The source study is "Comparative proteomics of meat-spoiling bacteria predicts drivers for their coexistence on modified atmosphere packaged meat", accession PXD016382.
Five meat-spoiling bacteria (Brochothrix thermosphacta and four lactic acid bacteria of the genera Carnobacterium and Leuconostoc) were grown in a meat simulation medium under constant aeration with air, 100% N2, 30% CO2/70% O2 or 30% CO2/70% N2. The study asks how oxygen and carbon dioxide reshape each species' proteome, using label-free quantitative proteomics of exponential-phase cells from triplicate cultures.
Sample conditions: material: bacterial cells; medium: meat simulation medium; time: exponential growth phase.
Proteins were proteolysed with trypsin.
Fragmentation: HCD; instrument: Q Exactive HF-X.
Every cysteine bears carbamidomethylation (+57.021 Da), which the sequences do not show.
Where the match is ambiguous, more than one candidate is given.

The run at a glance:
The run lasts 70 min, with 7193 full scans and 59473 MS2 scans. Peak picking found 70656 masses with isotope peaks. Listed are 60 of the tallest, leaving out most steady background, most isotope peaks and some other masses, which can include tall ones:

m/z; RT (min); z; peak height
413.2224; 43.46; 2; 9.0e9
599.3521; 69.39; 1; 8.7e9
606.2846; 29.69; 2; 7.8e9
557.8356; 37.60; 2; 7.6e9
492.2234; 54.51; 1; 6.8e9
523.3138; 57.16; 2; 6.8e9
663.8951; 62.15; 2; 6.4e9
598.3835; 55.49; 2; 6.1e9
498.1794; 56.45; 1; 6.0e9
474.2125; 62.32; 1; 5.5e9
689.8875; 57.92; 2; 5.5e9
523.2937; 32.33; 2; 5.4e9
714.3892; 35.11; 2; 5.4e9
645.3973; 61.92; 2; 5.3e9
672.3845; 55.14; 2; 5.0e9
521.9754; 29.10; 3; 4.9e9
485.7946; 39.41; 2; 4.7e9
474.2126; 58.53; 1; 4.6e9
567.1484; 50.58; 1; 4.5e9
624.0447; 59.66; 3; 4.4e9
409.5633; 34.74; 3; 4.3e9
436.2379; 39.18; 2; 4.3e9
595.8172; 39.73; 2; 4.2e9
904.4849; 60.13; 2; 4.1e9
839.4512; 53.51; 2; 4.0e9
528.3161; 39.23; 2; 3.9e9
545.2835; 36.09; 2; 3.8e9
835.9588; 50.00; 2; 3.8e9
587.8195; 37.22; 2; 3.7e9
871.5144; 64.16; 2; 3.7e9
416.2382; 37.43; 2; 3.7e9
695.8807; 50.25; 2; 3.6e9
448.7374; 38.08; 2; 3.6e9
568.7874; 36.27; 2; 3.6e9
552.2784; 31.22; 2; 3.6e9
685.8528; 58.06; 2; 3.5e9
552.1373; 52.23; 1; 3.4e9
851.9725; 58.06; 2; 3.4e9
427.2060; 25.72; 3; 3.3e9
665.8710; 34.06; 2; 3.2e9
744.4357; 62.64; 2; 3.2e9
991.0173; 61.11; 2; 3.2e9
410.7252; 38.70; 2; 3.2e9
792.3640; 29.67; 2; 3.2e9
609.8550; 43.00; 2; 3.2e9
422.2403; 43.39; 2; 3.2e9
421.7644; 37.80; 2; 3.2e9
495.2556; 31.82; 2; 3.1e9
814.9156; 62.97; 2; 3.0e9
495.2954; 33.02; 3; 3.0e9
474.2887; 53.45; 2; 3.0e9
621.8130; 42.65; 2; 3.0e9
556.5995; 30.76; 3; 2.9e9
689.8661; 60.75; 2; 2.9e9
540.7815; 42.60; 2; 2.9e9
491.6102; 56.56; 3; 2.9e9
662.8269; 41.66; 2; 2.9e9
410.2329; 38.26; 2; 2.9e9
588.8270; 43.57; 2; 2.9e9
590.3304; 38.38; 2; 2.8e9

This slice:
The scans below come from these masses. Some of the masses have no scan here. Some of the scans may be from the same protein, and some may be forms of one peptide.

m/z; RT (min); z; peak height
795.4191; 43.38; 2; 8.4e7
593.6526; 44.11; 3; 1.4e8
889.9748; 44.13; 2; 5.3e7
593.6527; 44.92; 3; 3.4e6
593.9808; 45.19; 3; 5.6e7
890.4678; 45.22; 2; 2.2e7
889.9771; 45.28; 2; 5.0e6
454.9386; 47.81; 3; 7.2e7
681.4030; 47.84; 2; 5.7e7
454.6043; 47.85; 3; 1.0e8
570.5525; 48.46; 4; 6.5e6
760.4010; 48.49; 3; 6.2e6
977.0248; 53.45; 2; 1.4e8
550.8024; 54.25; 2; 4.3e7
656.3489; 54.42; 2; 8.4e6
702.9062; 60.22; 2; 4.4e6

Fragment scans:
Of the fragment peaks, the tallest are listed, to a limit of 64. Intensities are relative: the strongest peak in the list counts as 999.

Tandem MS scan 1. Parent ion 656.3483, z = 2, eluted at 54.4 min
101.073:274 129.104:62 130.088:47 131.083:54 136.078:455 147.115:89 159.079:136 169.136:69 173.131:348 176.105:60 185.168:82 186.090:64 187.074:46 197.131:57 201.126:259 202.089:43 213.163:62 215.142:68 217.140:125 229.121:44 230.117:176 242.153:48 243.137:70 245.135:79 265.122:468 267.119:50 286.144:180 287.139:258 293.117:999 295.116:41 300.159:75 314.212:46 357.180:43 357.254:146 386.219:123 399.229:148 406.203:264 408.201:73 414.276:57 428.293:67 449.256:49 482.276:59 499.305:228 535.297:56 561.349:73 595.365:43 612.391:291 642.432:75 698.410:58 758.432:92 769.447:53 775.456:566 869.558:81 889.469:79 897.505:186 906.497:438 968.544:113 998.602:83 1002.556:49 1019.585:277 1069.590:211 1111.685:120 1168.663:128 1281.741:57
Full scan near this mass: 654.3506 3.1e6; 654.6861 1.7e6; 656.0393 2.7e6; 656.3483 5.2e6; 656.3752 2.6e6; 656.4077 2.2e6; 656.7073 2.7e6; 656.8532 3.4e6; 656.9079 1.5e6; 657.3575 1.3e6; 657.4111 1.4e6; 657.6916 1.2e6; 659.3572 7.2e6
What each peak is: 230.117 (y2 +PN); 386.219 (y3 +R); 499.305 (y4 +I); 612.391 (y5 +I); 775.456 (y6 +Y); 906.497 (y7 +M); 1019.585 (y8 +I); 293.117 (b2 +YE); 406.203 (b3 +I); 482.276 (y4-17); 595.365 (y5-17); 758.432 (y6-17); 889.469 (y7-17); 1002.556 (y8-17); 265.122 (a2); 215.142 (int. EI-28); 217.140 (int. IM-28); 243.137 (int. EI); 245.135 (int. IM); 267.119 (int. MY-28); 295.116 (int. MY); 408.201 (int. IMY); 136.078 (immonium Y)
ID: YEIMYIIRPN (99%)
Protein: Small ribosomal subunit protein bS6 (rpsF, A0A2R8A4M3)

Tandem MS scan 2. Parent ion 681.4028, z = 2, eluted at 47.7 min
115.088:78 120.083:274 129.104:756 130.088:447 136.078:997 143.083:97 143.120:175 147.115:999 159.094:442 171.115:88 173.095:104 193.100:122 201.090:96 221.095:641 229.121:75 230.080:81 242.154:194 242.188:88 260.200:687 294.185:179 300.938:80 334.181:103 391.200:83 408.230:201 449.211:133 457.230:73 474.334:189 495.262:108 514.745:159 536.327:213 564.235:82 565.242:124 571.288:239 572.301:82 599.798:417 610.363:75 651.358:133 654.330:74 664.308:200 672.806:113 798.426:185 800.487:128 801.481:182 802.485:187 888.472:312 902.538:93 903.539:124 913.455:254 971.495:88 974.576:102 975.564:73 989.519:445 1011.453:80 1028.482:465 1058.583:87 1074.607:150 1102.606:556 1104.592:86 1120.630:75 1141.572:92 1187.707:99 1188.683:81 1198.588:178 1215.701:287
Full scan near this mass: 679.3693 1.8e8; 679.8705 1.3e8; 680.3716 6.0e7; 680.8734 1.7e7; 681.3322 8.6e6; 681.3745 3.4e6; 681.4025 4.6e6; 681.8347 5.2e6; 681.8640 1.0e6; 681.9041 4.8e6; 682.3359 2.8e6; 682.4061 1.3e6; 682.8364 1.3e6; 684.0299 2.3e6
What each peak is: 147.115 (y1 +K); 260.200 (y2 +L); 474.334 (y4 +TI); 610.363 (y10^2); 143.083 (b2 +AA); 242.154 (b3 +V); 888.472 (b8); 989.519 (b9 +T); 495.262 (b9^2); 1102.606 (b10 +I); 1215.701 (b11 +L); 129.104 (y1-18); 130.088 (y1-17); 242.188 (y2-18); 971.495 (b9-18); 115.088 (a2); 1074.607 (a10); 120.083 (immonium F)
ID: AAVVERFDTILK (98%)
Protein: Small ribosomal subunit protein bS6 (rpsF, A0A2R8A4M3)
Likely co-fragmented peptide: YGLDDFDKNFK [z=2] - 221.095 (b2); 294.185 (y2); 334.181 (b3); 408.230 (y3); 449.211 (b4); 536.327 (y4); 564.235 (b5); 651.358 (y5); 798.426 (y6); 913.455 (y7); 1028.482 (y8); 1141.572 (y9); 1198.588 (y10)

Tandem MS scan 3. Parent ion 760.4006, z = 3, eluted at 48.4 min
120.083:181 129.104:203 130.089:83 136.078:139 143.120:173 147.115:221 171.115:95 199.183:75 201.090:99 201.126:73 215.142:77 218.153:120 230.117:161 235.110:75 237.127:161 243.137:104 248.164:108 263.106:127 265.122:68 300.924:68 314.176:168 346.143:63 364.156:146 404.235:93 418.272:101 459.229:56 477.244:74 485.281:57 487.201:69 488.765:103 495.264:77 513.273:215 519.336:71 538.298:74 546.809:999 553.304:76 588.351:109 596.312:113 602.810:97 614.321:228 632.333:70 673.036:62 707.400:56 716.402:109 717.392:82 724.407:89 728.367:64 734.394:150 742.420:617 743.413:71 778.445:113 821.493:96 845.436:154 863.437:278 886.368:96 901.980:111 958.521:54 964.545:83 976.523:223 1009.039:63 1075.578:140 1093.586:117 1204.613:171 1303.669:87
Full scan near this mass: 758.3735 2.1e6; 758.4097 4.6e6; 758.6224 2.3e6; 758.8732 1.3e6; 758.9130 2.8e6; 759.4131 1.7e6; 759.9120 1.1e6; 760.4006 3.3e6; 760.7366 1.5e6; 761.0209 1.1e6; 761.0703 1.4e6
What each peak is: 147.115 (y1 +K); 218.153 (y2 +A); 404.235 (y3 +W); 734.394 (y6 +SKD); 863.437 (y7 +E); 976.523 (y8 +I); 488.765 (y8^2); 538.298 (y9^2 +V); 845.436 (y15^2); 901.980 (y16^2 +L); 958.521 (y17^2 +I); 1009.039 (y18^2 +T); 673.036 (y18^3); 263.106 (b2 +FD); 364.156 (b3 +T); 477.244 (b4 +I); 1204.613 (b11); 602.810 (b11^2); 1303.669 (b12 +V); 129.104 (y1-18); 130.089 (y1-17); 201.126 (y2-17); 346.143 (b3-18); 459.229 (b4-18); 235.110 (a2); 120.083 (immonium F)
ID: FDTILKDNGAEVIESKDWAK (99%)
Protein: Small ribosomal subunit protein bS6 (rpsF, A0A2R8A4M3)

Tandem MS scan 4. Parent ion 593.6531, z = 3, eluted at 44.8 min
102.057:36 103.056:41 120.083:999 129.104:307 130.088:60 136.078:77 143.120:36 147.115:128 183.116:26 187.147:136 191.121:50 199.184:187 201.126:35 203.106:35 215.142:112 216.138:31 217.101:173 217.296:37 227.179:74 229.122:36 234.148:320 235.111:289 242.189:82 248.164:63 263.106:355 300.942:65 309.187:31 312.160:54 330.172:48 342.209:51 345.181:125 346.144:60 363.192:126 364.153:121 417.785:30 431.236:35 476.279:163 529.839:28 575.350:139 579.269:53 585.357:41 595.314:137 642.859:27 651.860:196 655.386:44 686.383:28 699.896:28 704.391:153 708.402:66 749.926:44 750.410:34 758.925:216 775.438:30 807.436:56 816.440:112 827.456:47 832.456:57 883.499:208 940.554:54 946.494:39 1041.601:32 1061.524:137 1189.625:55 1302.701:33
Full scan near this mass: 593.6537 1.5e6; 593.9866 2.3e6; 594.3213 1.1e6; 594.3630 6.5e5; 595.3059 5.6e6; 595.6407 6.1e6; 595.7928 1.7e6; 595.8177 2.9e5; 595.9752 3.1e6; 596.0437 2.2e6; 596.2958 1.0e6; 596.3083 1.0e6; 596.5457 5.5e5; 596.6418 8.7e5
Compared with scan 3, the neutral mass is about 500.24 Da lighter. Shared peaks include that scan's b2, b3 and y1. Shifted by that mass, divided by the ion's charge: scan 3's y6 to 234.148 (y2 here), y7 to 363.192 (y3 here), y8 to 476.279 (y4 here), y15^2 to 595.314 (y11^2 here), y16^2 to 651.860 (y12^2 here).
What each peak is: 147.115 (y1 +K); 234.148 (y2 +S); 363.192 (y3 +E); 476.279 (y4 +I); 575.350 (y5 +V); 704.391 (y6 +E); 775.438 (y7 +A); 832.456 (y8 +G); 946.494 (y9 +N); 1061.524 (y10 +D); 1189.625 (y11 +K); 595.314 (y11^2); 1302.701 (y12 +L); 651.860 (y12^2); 708.402 (y13^2 +I); 758.925 (y14^2 +T); 816.440 (y15^2 +D); 263.106 (b2 +FD); 364.153 (b3 +T); 129.104 (y1-18); 130.088 (y1-17); 216.138 (y2-18); 345.181 (y3-18); 686.383 (y6-18); 642.859 (y12-18^2); 749.926 (y14-18^2); 750.410 (y14-17^2); 807.436 (y15-18^2); 346.144 (b3-18); 235.111 (a2); 187.147 (int. TI-28); 199.184 (int. IL-28); 201.126 (int. EV-28); 215.142 (int. TI); 227.179 (int. IL); 229.122 (int. EV); 242.189 (int. LK); 312.160 (int. DTI-18); 330.172 (int. DTI); 342.209 (int. EVI); 102.057 (immonium E); 120.083 (immonium F)
ID: FDTILKDNGAEVIESK (99%)
Protein: Small ribosomal subunit protein bS6 (rpsF, A0A2R8A4M3)

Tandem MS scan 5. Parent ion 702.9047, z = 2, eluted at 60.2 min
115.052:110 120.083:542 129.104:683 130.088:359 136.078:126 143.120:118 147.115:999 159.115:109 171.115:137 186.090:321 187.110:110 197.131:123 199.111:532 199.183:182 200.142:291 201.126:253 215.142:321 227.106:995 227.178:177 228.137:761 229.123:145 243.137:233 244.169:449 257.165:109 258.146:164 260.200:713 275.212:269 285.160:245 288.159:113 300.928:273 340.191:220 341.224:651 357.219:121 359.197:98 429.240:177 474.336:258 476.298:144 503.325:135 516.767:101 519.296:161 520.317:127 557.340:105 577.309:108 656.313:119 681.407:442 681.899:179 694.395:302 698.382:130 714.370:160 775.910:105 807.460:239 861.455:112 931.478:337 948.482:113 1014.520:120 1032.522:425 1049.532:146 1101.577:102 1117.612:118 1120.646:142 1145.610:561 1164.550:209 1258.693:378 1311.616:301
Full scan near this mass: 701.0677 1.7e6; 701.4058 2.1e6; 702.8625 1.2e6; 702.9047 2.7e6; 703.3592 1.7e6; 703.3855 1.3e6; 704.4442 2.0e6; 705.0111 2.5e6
Against scan 2, the neutral mass is about 43.00 Da heavier. Recurring here: that scan's y1, y2 and y4. Shifted by that mass, divided by the ion's charge: that scan's b2 to 186.090, b3 to 285.160, b8 to 931.478, b9 to 1032.522, b9^2 to 516.767.
What each peak is: 147.115 (y1 +K); 260.200 (y2 +L); 474.336 (y4 +TI); 1120.646 (y9); 115.052 (b1 +[Carbamyl]-A); 186.090 (b2 +A); 285.160 (b3 +V); 931.478 (b8); 1032.522 (b9 +T); 516.767 (b9^2); 1145.610 (b10 +I); 1258.693 (b11 +L); 129.104 (y1-18); 130.088 (y1-17); 1014.520 (b9-18); 257.165 (a3); 1117.612 (a10); 694.395 (precursor-17^2); 120.083 (immonium F)
ID: [Carbamyl]-AAVVERFDTILK (65%)
Protein: Small ribosomal subunit protein bS6 (rpsF, A0A2R8A4M3), if the peptide is right

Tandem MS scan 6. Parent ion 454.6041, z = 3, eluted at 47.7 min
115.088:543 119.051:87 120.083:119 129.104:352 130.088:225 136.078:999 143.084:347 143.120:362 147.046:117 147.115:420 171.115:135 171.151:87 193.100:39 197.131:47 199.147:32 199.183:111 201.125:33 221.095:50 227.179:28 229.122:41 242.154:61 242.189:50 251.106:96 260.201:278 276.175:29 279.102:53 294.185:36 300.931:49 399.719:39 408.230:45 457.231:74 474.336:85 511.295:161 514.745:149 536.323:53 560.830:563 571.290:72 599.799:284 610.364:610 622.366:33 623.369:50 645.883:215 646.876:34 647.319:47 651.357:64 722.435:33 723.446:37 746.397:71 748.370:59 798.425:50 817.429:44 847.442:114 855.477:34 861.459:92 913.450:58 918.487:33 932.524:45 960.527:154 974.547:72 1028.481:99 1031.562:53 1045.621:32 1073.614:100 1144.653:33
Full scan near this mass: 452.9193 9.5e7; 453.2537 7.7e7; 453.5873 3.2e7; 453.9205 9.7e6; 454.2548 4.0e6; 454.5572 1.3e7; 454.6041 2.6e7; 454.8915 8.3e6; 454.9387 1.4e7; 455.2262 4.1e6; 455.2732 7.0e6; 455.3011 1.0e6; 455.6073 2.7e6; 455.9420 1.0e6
Same neutral mass as scan 2, in a different charge state and at about the same time. The peaks in common include scan 2's b2, b3, y1, y2, y4 and y10^2.
What each peak is: 147.115 (y1 +K); 260.201 (y2 +L); 474.336 (y4 +TI); 511.295 (y8^2); 560.830 (y9^2 +V); 610.364 (y10^2 +V); 645.883 (y11^2 +A); 143.084 (b2 +AA); 242.154 (b3 +V); 129.104 (y1-18); 130.088 (y1-17); 242.189 (y2-18); 115.088 (a2); 143.120 (int. AV-28); 171.115 (int. AV); 171.151 (int. VV-28); 199.147 (int. VV); 199.183 (int. IL-28); 201.125 (int. VE-28); 227.179 (int. IL); 229.122 (int. VE); 120.083 (immonium F)
ID: AAVVERFDTILK (99%)
Protein: Small ribosomal subunit protein bS6 (rpsF, A0A2R8A4M3)
Likely co-fragmented peptide: YGLDDFDKNFK [z=3] - 221.095 (b2); 294.185 (y2); 408.230 (y3); 536.323 (y4); 651.357 (y5); 798.425 (y6); 913.450 (y7); 1028.481 (y8)

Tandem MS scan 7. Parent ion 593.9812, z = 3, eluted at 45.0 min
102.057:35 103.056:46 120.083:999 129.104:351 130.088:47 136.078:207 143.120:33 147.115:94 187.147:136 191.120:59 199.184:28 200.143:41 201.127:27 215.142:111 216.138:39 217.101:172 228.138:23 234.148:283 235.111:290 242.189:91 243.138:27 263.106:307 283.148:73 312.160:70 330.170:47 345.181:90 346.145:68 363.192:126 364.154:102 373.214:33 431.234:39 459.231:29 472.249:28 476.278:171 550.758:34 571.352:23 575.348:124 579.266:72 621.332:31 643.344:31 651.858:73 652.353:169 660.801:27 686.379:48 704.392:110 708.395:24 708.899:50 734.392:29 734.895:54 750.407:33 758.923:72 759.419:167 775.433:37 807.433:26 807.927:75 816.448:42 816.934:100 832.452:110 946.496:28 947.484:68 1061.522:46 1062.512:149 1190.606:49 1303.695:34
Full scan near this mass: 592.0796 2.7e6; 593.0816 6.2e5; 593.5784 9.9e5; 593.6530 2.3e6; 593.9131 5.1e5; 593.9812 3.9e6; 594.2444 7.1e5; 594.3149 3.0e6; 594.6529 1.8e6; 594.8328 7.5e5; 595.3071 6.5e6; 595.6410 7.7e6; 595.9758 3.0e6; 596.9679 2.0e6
Compared with scan 4, this peptide measures about 0.98 Da heavier. The peaks in common include that scan's y1, y2, y3, y4, y5, y6, y7 and y8. Shifted by that mass, divided by the ion's charge: that scan's y9 to 947.484, y10 to 1062.512, y11 to 1190.606, y12 to 1303.695, y12^2 to 652.353.
What each peak is: 147.115 (y1 +K); 234.148 (y2 +S); 363.192 (y3 +E); 476.278 (y4 +I); 575.348 (y5 +V); 704.392 (y6 +E); 775.433 (y7 +A); 832.452 (y8 +G); 947.484 (y9 +N[Deamidated]); 1062.512 (y10 +D); 1190.606 (y11 +K); 1303.695 (y12 +L); 652.353 (y12^2); 708.899 (y13^2 +I); 759.419 (y14^2 +T); 816.934 (y15^2 +D); 263.106 (b2 +FD); 364.154 (b3 +T); 129.104 (y1-18); 130.088 (y1-17); 216.138 (y2-18); 345.181 (y3-18); 686.379 (y6-18); 643.344 (y12-18^2); 750.407 (y14-18^2); 807.927 (y15-18^2); 346.145 (b3-18); 459.231 (b4-18); 235.111 (a2); 187.147 (int. TI-28); 215.142 (int. TI); 242.189 (int. LK); 243.138 (int. IE); 312.160 (int. DTI-18); 330.170 (int. DTI); 472.249 (int. LKDN[Deamidated]); 102.057 (immonium E); 120.083 (immonium F)
ID: FDTILKDN[Deamidated]GAEVIESK (98%)
Protein: Small ribosomal subunit protein bS6 (rpsF, A0A2R8A4M3)

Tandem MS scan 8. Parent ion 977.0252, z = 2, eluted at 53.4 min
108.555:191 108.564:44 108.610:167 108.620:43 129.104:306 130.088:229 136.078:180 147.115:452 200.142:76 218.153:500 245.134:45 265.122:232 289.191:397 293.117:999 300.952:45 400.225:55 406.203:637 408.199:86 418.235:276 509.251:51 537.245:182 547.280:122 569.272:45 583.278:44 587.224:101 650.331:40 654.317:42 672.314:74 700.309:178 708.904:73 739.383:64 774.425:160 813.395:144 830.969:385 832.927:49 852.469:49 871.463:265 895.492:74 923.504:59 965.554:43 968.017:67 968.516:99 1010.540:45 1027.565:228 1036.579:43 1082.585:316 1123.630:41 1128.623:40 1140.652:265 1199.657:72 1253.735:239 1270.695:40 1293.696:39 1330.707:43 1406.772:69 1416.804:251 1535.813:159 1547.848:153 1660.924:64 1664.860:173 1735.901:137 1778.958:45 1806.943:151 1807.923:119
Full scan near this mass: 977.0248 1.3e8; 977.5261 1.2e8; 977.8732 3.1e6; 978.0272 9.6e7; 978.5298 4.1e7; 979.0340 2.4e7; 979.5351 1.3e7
Against scan 1, the neutral mass is about 641.35 Da heavier. Recurring here: scan 1's b2 and b3. Moved by the same mass: scan 1's y2 to 871.463 (y8 here), y3 to 1027.565 (y9 here), y4 to 1140.652 (y10 here), y5 to 1253.735 (y11 here), y6 to 1416.804 (y12 here).
What each peak is: 147.115 (y1 +K); 218.153 (y2 +A); 289.191 (y3 +A); 418.235 (y4 +E); 547.280 (y5 +E); 871.463 (y8 +PNI); 1027.565 (y9 +R); 1140.652 (y10 +I); 1253.735 (y11 +I); 1416.804 (y12 +Y); 708.904 (y12^2); 1547.848 (y13 +M); 774.425 (y13^2); 1660.924 (y14 +I); 830.969 (y14^2); 895.492 (y15^2 +E); 293.117 (b2 +YE); 406.203 (b3 +I); 537.245 (b4 +M); 700.309 (b5 +Y); 813.395 (b6 +I); 1082.585 (b8 +IR); 1406.772 (b11 +PNI); 1535.813 (b12 +E); 1664.860 (b13 +E); 832.927 (b13^2); 1735.901 (b14 +A); 1806.943 (b15 +A); 129.104 (y1-18); 130.088 (y1-17); 200.142 (y2-18); 400.225 (y4-18); 1010.540 (y9-17); 1123.630 (y10-17); 265.122 (a2); 509.251 (a4); 672.314 (a5); 968.017 (precursor-18^2); 968.516 (precursor-17^2); 245.134 (int. IM); 408.199 (int. IMY); 583.278 (int. PNIEE); 654.317 (int. PNIEEA); 136.078 (immonium Y)
ID: YEIMYIIRPNIEEAAK (99%)
Protein: Small ribosomal subunit protein bS6 (rpsF, A0A2R8A4M3)

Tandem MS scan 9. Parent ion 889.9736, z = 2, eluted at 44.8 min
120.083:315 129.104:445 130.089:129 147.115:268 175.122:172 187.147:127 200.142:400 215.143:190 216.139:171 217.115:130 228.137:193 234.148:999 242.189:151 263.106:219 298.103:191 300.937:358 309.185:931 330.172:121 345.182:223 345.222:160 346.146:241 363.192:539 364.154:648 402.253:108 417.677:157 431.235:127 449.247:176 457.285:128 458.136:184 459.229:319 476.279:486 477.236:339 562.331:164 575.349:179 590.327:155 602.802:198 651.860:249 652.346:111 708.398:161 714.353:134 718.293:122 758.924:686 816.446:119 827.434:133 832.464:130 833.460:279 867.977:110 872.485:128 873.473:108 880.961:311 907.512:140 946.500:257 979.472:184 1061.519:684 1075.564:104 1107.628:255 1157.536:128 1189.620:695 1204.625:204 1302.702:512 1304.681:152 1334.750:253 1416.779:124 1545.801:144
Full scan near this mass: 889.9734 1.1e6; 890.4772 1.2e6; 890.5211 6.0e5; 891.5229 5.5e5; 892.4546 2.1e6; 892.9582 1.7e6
Same neutral mass as scan 4, at another charge and at about the same time. Recurring here: that scan's y9, y10, y11, y12, y12^2, y13^2, y14^2 and y15^2.
What each peak is: 147.115 (y1 +K); 234.148 (y2 +S); 363.192 (y3 +E); 476.279 (y4 +I); 575.349 (y5 +V); 832.464 (y8 +GAE); 946.500 (y9 +N); 1061.519 (y10 +D); 1189.620 (y11 +K); 1302.702 (y12 +L); 651.860 (y12^2); 708.398 (y13^2 +I); 758.924 (y14^2 +T); 816.446 (y15^2 +D); 263.106 (b2 +FD); 364.154 (b3 +T); 477.236 (b4 +I); 590.327 (b5 +L); 833.460 (b7 +KD); 1075.564 (b10 +NGA); 602.802 (b11^2 +E); 652.346 (b12^2 +V); 1545.801 (b14 +IE); 129.104 (y1-18); 130.089 (y1-17); 216.139 (y2-18); 345.182 (y3-18); 346.146 (b3-18); 459.229 (b4-18); 449.247 (a4); 562.331 (a5); 880.961 (precursor-18^2); 187.147 (int. TI-28); 215.143 (int. TI); 242.189 (int. LK); 330.172 (int. DTI); 120.083 (immonium F)
ID: FDTILKDNGAEVIESK (99%)
Protein: Small ribosomal subunit protein bS6 (rpsF, A0A2R8A4M3)

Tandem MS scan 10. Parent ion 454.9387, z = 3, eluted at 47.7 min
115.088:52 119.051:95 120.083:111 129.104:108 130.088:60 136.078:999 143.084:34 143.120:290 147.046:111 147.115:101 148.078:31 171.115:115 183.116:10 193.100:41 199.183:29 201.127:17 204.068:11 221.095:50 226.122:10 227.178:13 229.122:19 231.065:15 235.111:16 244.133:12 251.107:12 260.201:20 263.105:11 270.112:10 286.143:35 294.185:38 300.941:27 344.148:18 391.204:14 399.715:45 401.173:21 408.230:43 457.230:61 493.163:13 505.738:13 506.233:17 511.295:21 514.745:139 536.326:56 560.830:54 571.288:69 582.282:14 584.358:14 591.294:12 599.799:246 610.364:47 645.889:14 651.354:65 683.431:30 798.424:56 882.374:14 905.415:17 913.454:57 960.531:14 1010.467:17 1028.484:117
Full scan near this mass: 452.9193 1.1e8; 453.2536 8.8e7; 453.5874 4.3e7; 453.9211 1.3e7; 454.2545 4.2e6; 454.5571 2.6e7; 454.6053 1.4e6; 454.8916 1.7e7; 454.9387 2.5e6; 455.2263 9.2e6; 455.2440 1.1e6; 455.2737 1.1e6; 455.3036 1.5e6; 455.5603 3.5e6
What each peak is: 147.115 (y1 +K); 260.201 (y2 +L); 511.295 (y8^2); 560.830 (y9^2 +V); 610.364 (y10^2 +V); 645.889 (y11^2 +A); 143.084 (b2 +AA); 129.104 (y1-18); 130.088 (y1-17); 115.088 (a2); 120.083 (immonium F)
ID: AAVVERFDTILK via the M+1 peak (90%)
Protein: Small ribosomal subunit protein bS6 (rpsF, A0A2R8A4M3)

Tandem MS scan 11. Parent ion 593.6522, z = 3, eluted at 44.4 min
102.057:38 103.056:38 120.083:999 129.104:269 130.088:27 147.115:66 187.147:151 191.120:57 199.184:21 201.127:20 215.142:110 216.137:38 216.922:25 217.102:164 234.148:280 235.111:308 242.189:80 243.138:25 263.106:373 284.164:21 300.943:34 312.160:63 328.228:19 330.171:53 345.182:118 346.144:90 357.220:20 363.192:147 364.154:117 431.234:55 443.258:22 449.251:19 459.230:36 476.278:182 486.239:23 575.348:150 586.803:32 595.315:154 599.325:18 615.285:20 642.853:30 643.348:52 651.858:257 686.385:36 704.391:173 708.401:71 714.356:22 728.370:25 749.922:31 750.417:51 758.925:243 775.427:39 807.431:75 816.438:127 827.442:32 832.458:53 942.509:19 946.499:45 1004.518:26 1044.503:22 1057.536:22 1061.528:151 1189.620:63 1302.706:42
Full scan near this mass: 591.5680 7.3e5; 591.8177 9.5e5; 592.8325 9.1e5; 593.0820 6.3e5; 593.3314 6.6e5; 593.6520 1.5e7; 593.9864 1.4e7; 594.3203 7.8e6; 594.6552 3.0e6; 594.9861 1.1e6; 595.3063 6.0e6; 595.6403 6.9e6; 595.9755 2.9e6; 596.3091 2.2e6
Same neutral mass as scan 9, at another charge and at about the same time. The peaks in common include that scan's y9, y10, y11, y12, y12^2, y13^2, y14^2 and y15^2.
What each peak is: 147.115 (y1 +K); 234.148 (y2 +S); 363.192 (y3 +E); 476.278 (y4 +I); 575.348 (y5 +V); 704.391 (y6 +E); 775.427 (y7 +A); 832.458 (y8 +G); 946.499 (y9 +N); 1061.528 (y10 +D); 1189.620 (y11 +K); 595.315 (y11^2); 1302.706 (y12 +L); 651.858 (y12^2); 708.401 (y13^2 +I); 758.925 (y14^2 +T); 816.438 (y15^2 +D); 263.106 (b2 +FD); 364.154 (b3 +T); 1004.518 (b9); 129.104 (y1-18); 130.088 (y1-17); 216.137 (y2-18); 345.182 (y3-18); 686.385 (y6-18); 1044.503 (y10-17); 586.803 (y11-17^2); 642.853 (y12-18^2); 643.348 (y12-17^2); 749.922 (y14-18^2); 750.417 (y14-17^2); 807.431 (y15-18^2); 346.144 (b3-18); 459.230 (b4-18); 1057.536 (b10-18); 235.111 (a2); 187.147 (int. TI-28); 215.142 (int. TI); 242.189 (int. LK); 243.138 (int. IE); 312.160 (int. DTI-18); 328.228 (int. TIL); 330.171 (int. DTI); 357.220 (int. LKD); 443.258 (int. DTIL); 102.057 (immonium E); 120.083 (immonium F)
ID: FDTILKDNGAEVIESK (99%)
Protein: Small ribosomal subunit protein bS6 (rpsF, A0A2R8A4M3)

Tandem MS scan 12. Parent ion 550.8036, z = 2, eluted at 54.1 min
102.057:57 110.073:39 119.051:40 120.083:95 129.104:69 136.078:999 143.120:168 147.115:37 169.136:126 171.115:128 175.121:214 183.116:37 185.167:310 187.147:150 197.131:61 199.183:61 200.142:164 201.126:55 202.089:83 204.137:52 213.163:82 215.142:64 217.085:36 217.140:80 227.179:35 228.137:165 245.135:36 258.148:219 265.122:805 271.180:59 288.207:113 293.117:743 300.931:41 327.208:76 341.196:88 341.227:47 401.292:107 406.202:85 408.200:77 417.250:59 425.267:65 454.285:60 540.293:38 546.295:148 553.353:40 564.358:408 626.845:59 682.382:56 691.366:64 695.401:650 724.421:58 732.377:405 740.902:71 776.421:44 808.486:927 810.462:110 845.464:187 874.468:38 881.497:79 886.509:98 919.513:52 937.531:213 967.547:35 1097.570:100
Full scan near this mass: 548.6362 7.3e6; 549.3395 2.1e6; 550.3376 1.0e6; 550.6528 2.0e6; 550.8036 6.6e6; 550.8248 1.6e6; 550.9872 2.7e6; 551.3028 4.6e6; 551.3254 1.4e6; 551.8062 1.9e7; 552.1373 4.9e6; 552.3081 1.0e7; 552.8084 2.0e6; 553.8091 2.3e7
Compared with scan 1, this peptide measures about 211.09 Da lighter. The peaks in common include that scan's b2 and b3. Shifted by that mass: scan 1's y4 to 288.207 (y2 here), y5 to 401.292 (y3 here), y6 to 564.358 (y4 here), y7 to 695.401 (y5 here), y8 to 808.486 (y6 here).
What each peak is: 175.121 (y1 +R); 288.207 (y2 +I); 401.292 (y3 +I); 564.358 (y4 +Y); 695.401 (y5 +M); 808.486 (y6 +I); 937.531 (y7 +E); 293.117 (b2 +YE); 406.202 (b3 +I); 271.180 (y2-17); 919.513 (y7-18); 265.122 (a2); 199.183 (int. II-28); 217.140 (int. IM-28); 227.179 (int. II); 245.135 (int. IM); 408.200 (int. IMY); 102.057 (immonium E); 136.078 (immonium Y)
ID: YEIMYIIR (99%)
Protein: Small ribosomal subunit protein bS6 (rpsF, A0A2R8A4M3)

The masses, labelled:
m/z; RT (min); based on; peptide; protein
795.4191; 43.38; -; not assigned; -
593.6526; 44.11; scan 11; FDTILKDNGAEVIESK; rpsF
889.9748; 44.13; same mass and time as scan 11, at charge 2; FDTILKDNGAEVIESK; rpsF
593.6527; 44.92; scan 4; FDTILKDNGAEVIESK; rpsF
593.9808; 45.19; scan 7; FDTILKDN[Deamidated]GAEVIESK; rpsF
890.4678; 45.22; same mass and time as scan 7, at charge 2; FDTILKDN[Deamidated]GAEVIESK; rpsF
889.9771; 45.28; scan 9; FDTILKDNGAEVIESK; rpsF
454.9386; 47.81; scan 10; AAVVERFDTILK via the M+1 peak; rpsF
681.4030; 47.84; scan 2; AAVVERFDTILK; rpsF
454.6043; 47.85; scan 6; AAVVERFDTILK; rpsF
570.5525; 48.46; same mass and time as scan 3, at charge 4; FDTILKDNGAEVIESKDWAK; rpsF
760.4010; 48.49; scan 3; FDTILKDNGAEVIESKDWAK; rpsF
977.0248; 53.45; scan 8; YEIMYIIRPNIEEAAK; rpsF
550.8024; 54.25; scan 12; YEIMYIIR; rpsF
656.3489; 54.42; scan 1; YEIMYIIRPN; rpsF
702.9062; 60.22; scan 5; [Carbamyl]-AAVVERFDTILK (uncertain); rpsF, if the peptide is right

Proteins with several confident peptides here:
- Scans 1, 2, 3, 4, 6, 7, 8, 9, 10, 11 and 12: 6 peptides of Small ribosomal subunit protein bS6 (rpsF, A0A2R8A4M3). These scans cover residues 7-48 of its 99 residues. Scan 5 may belong here too.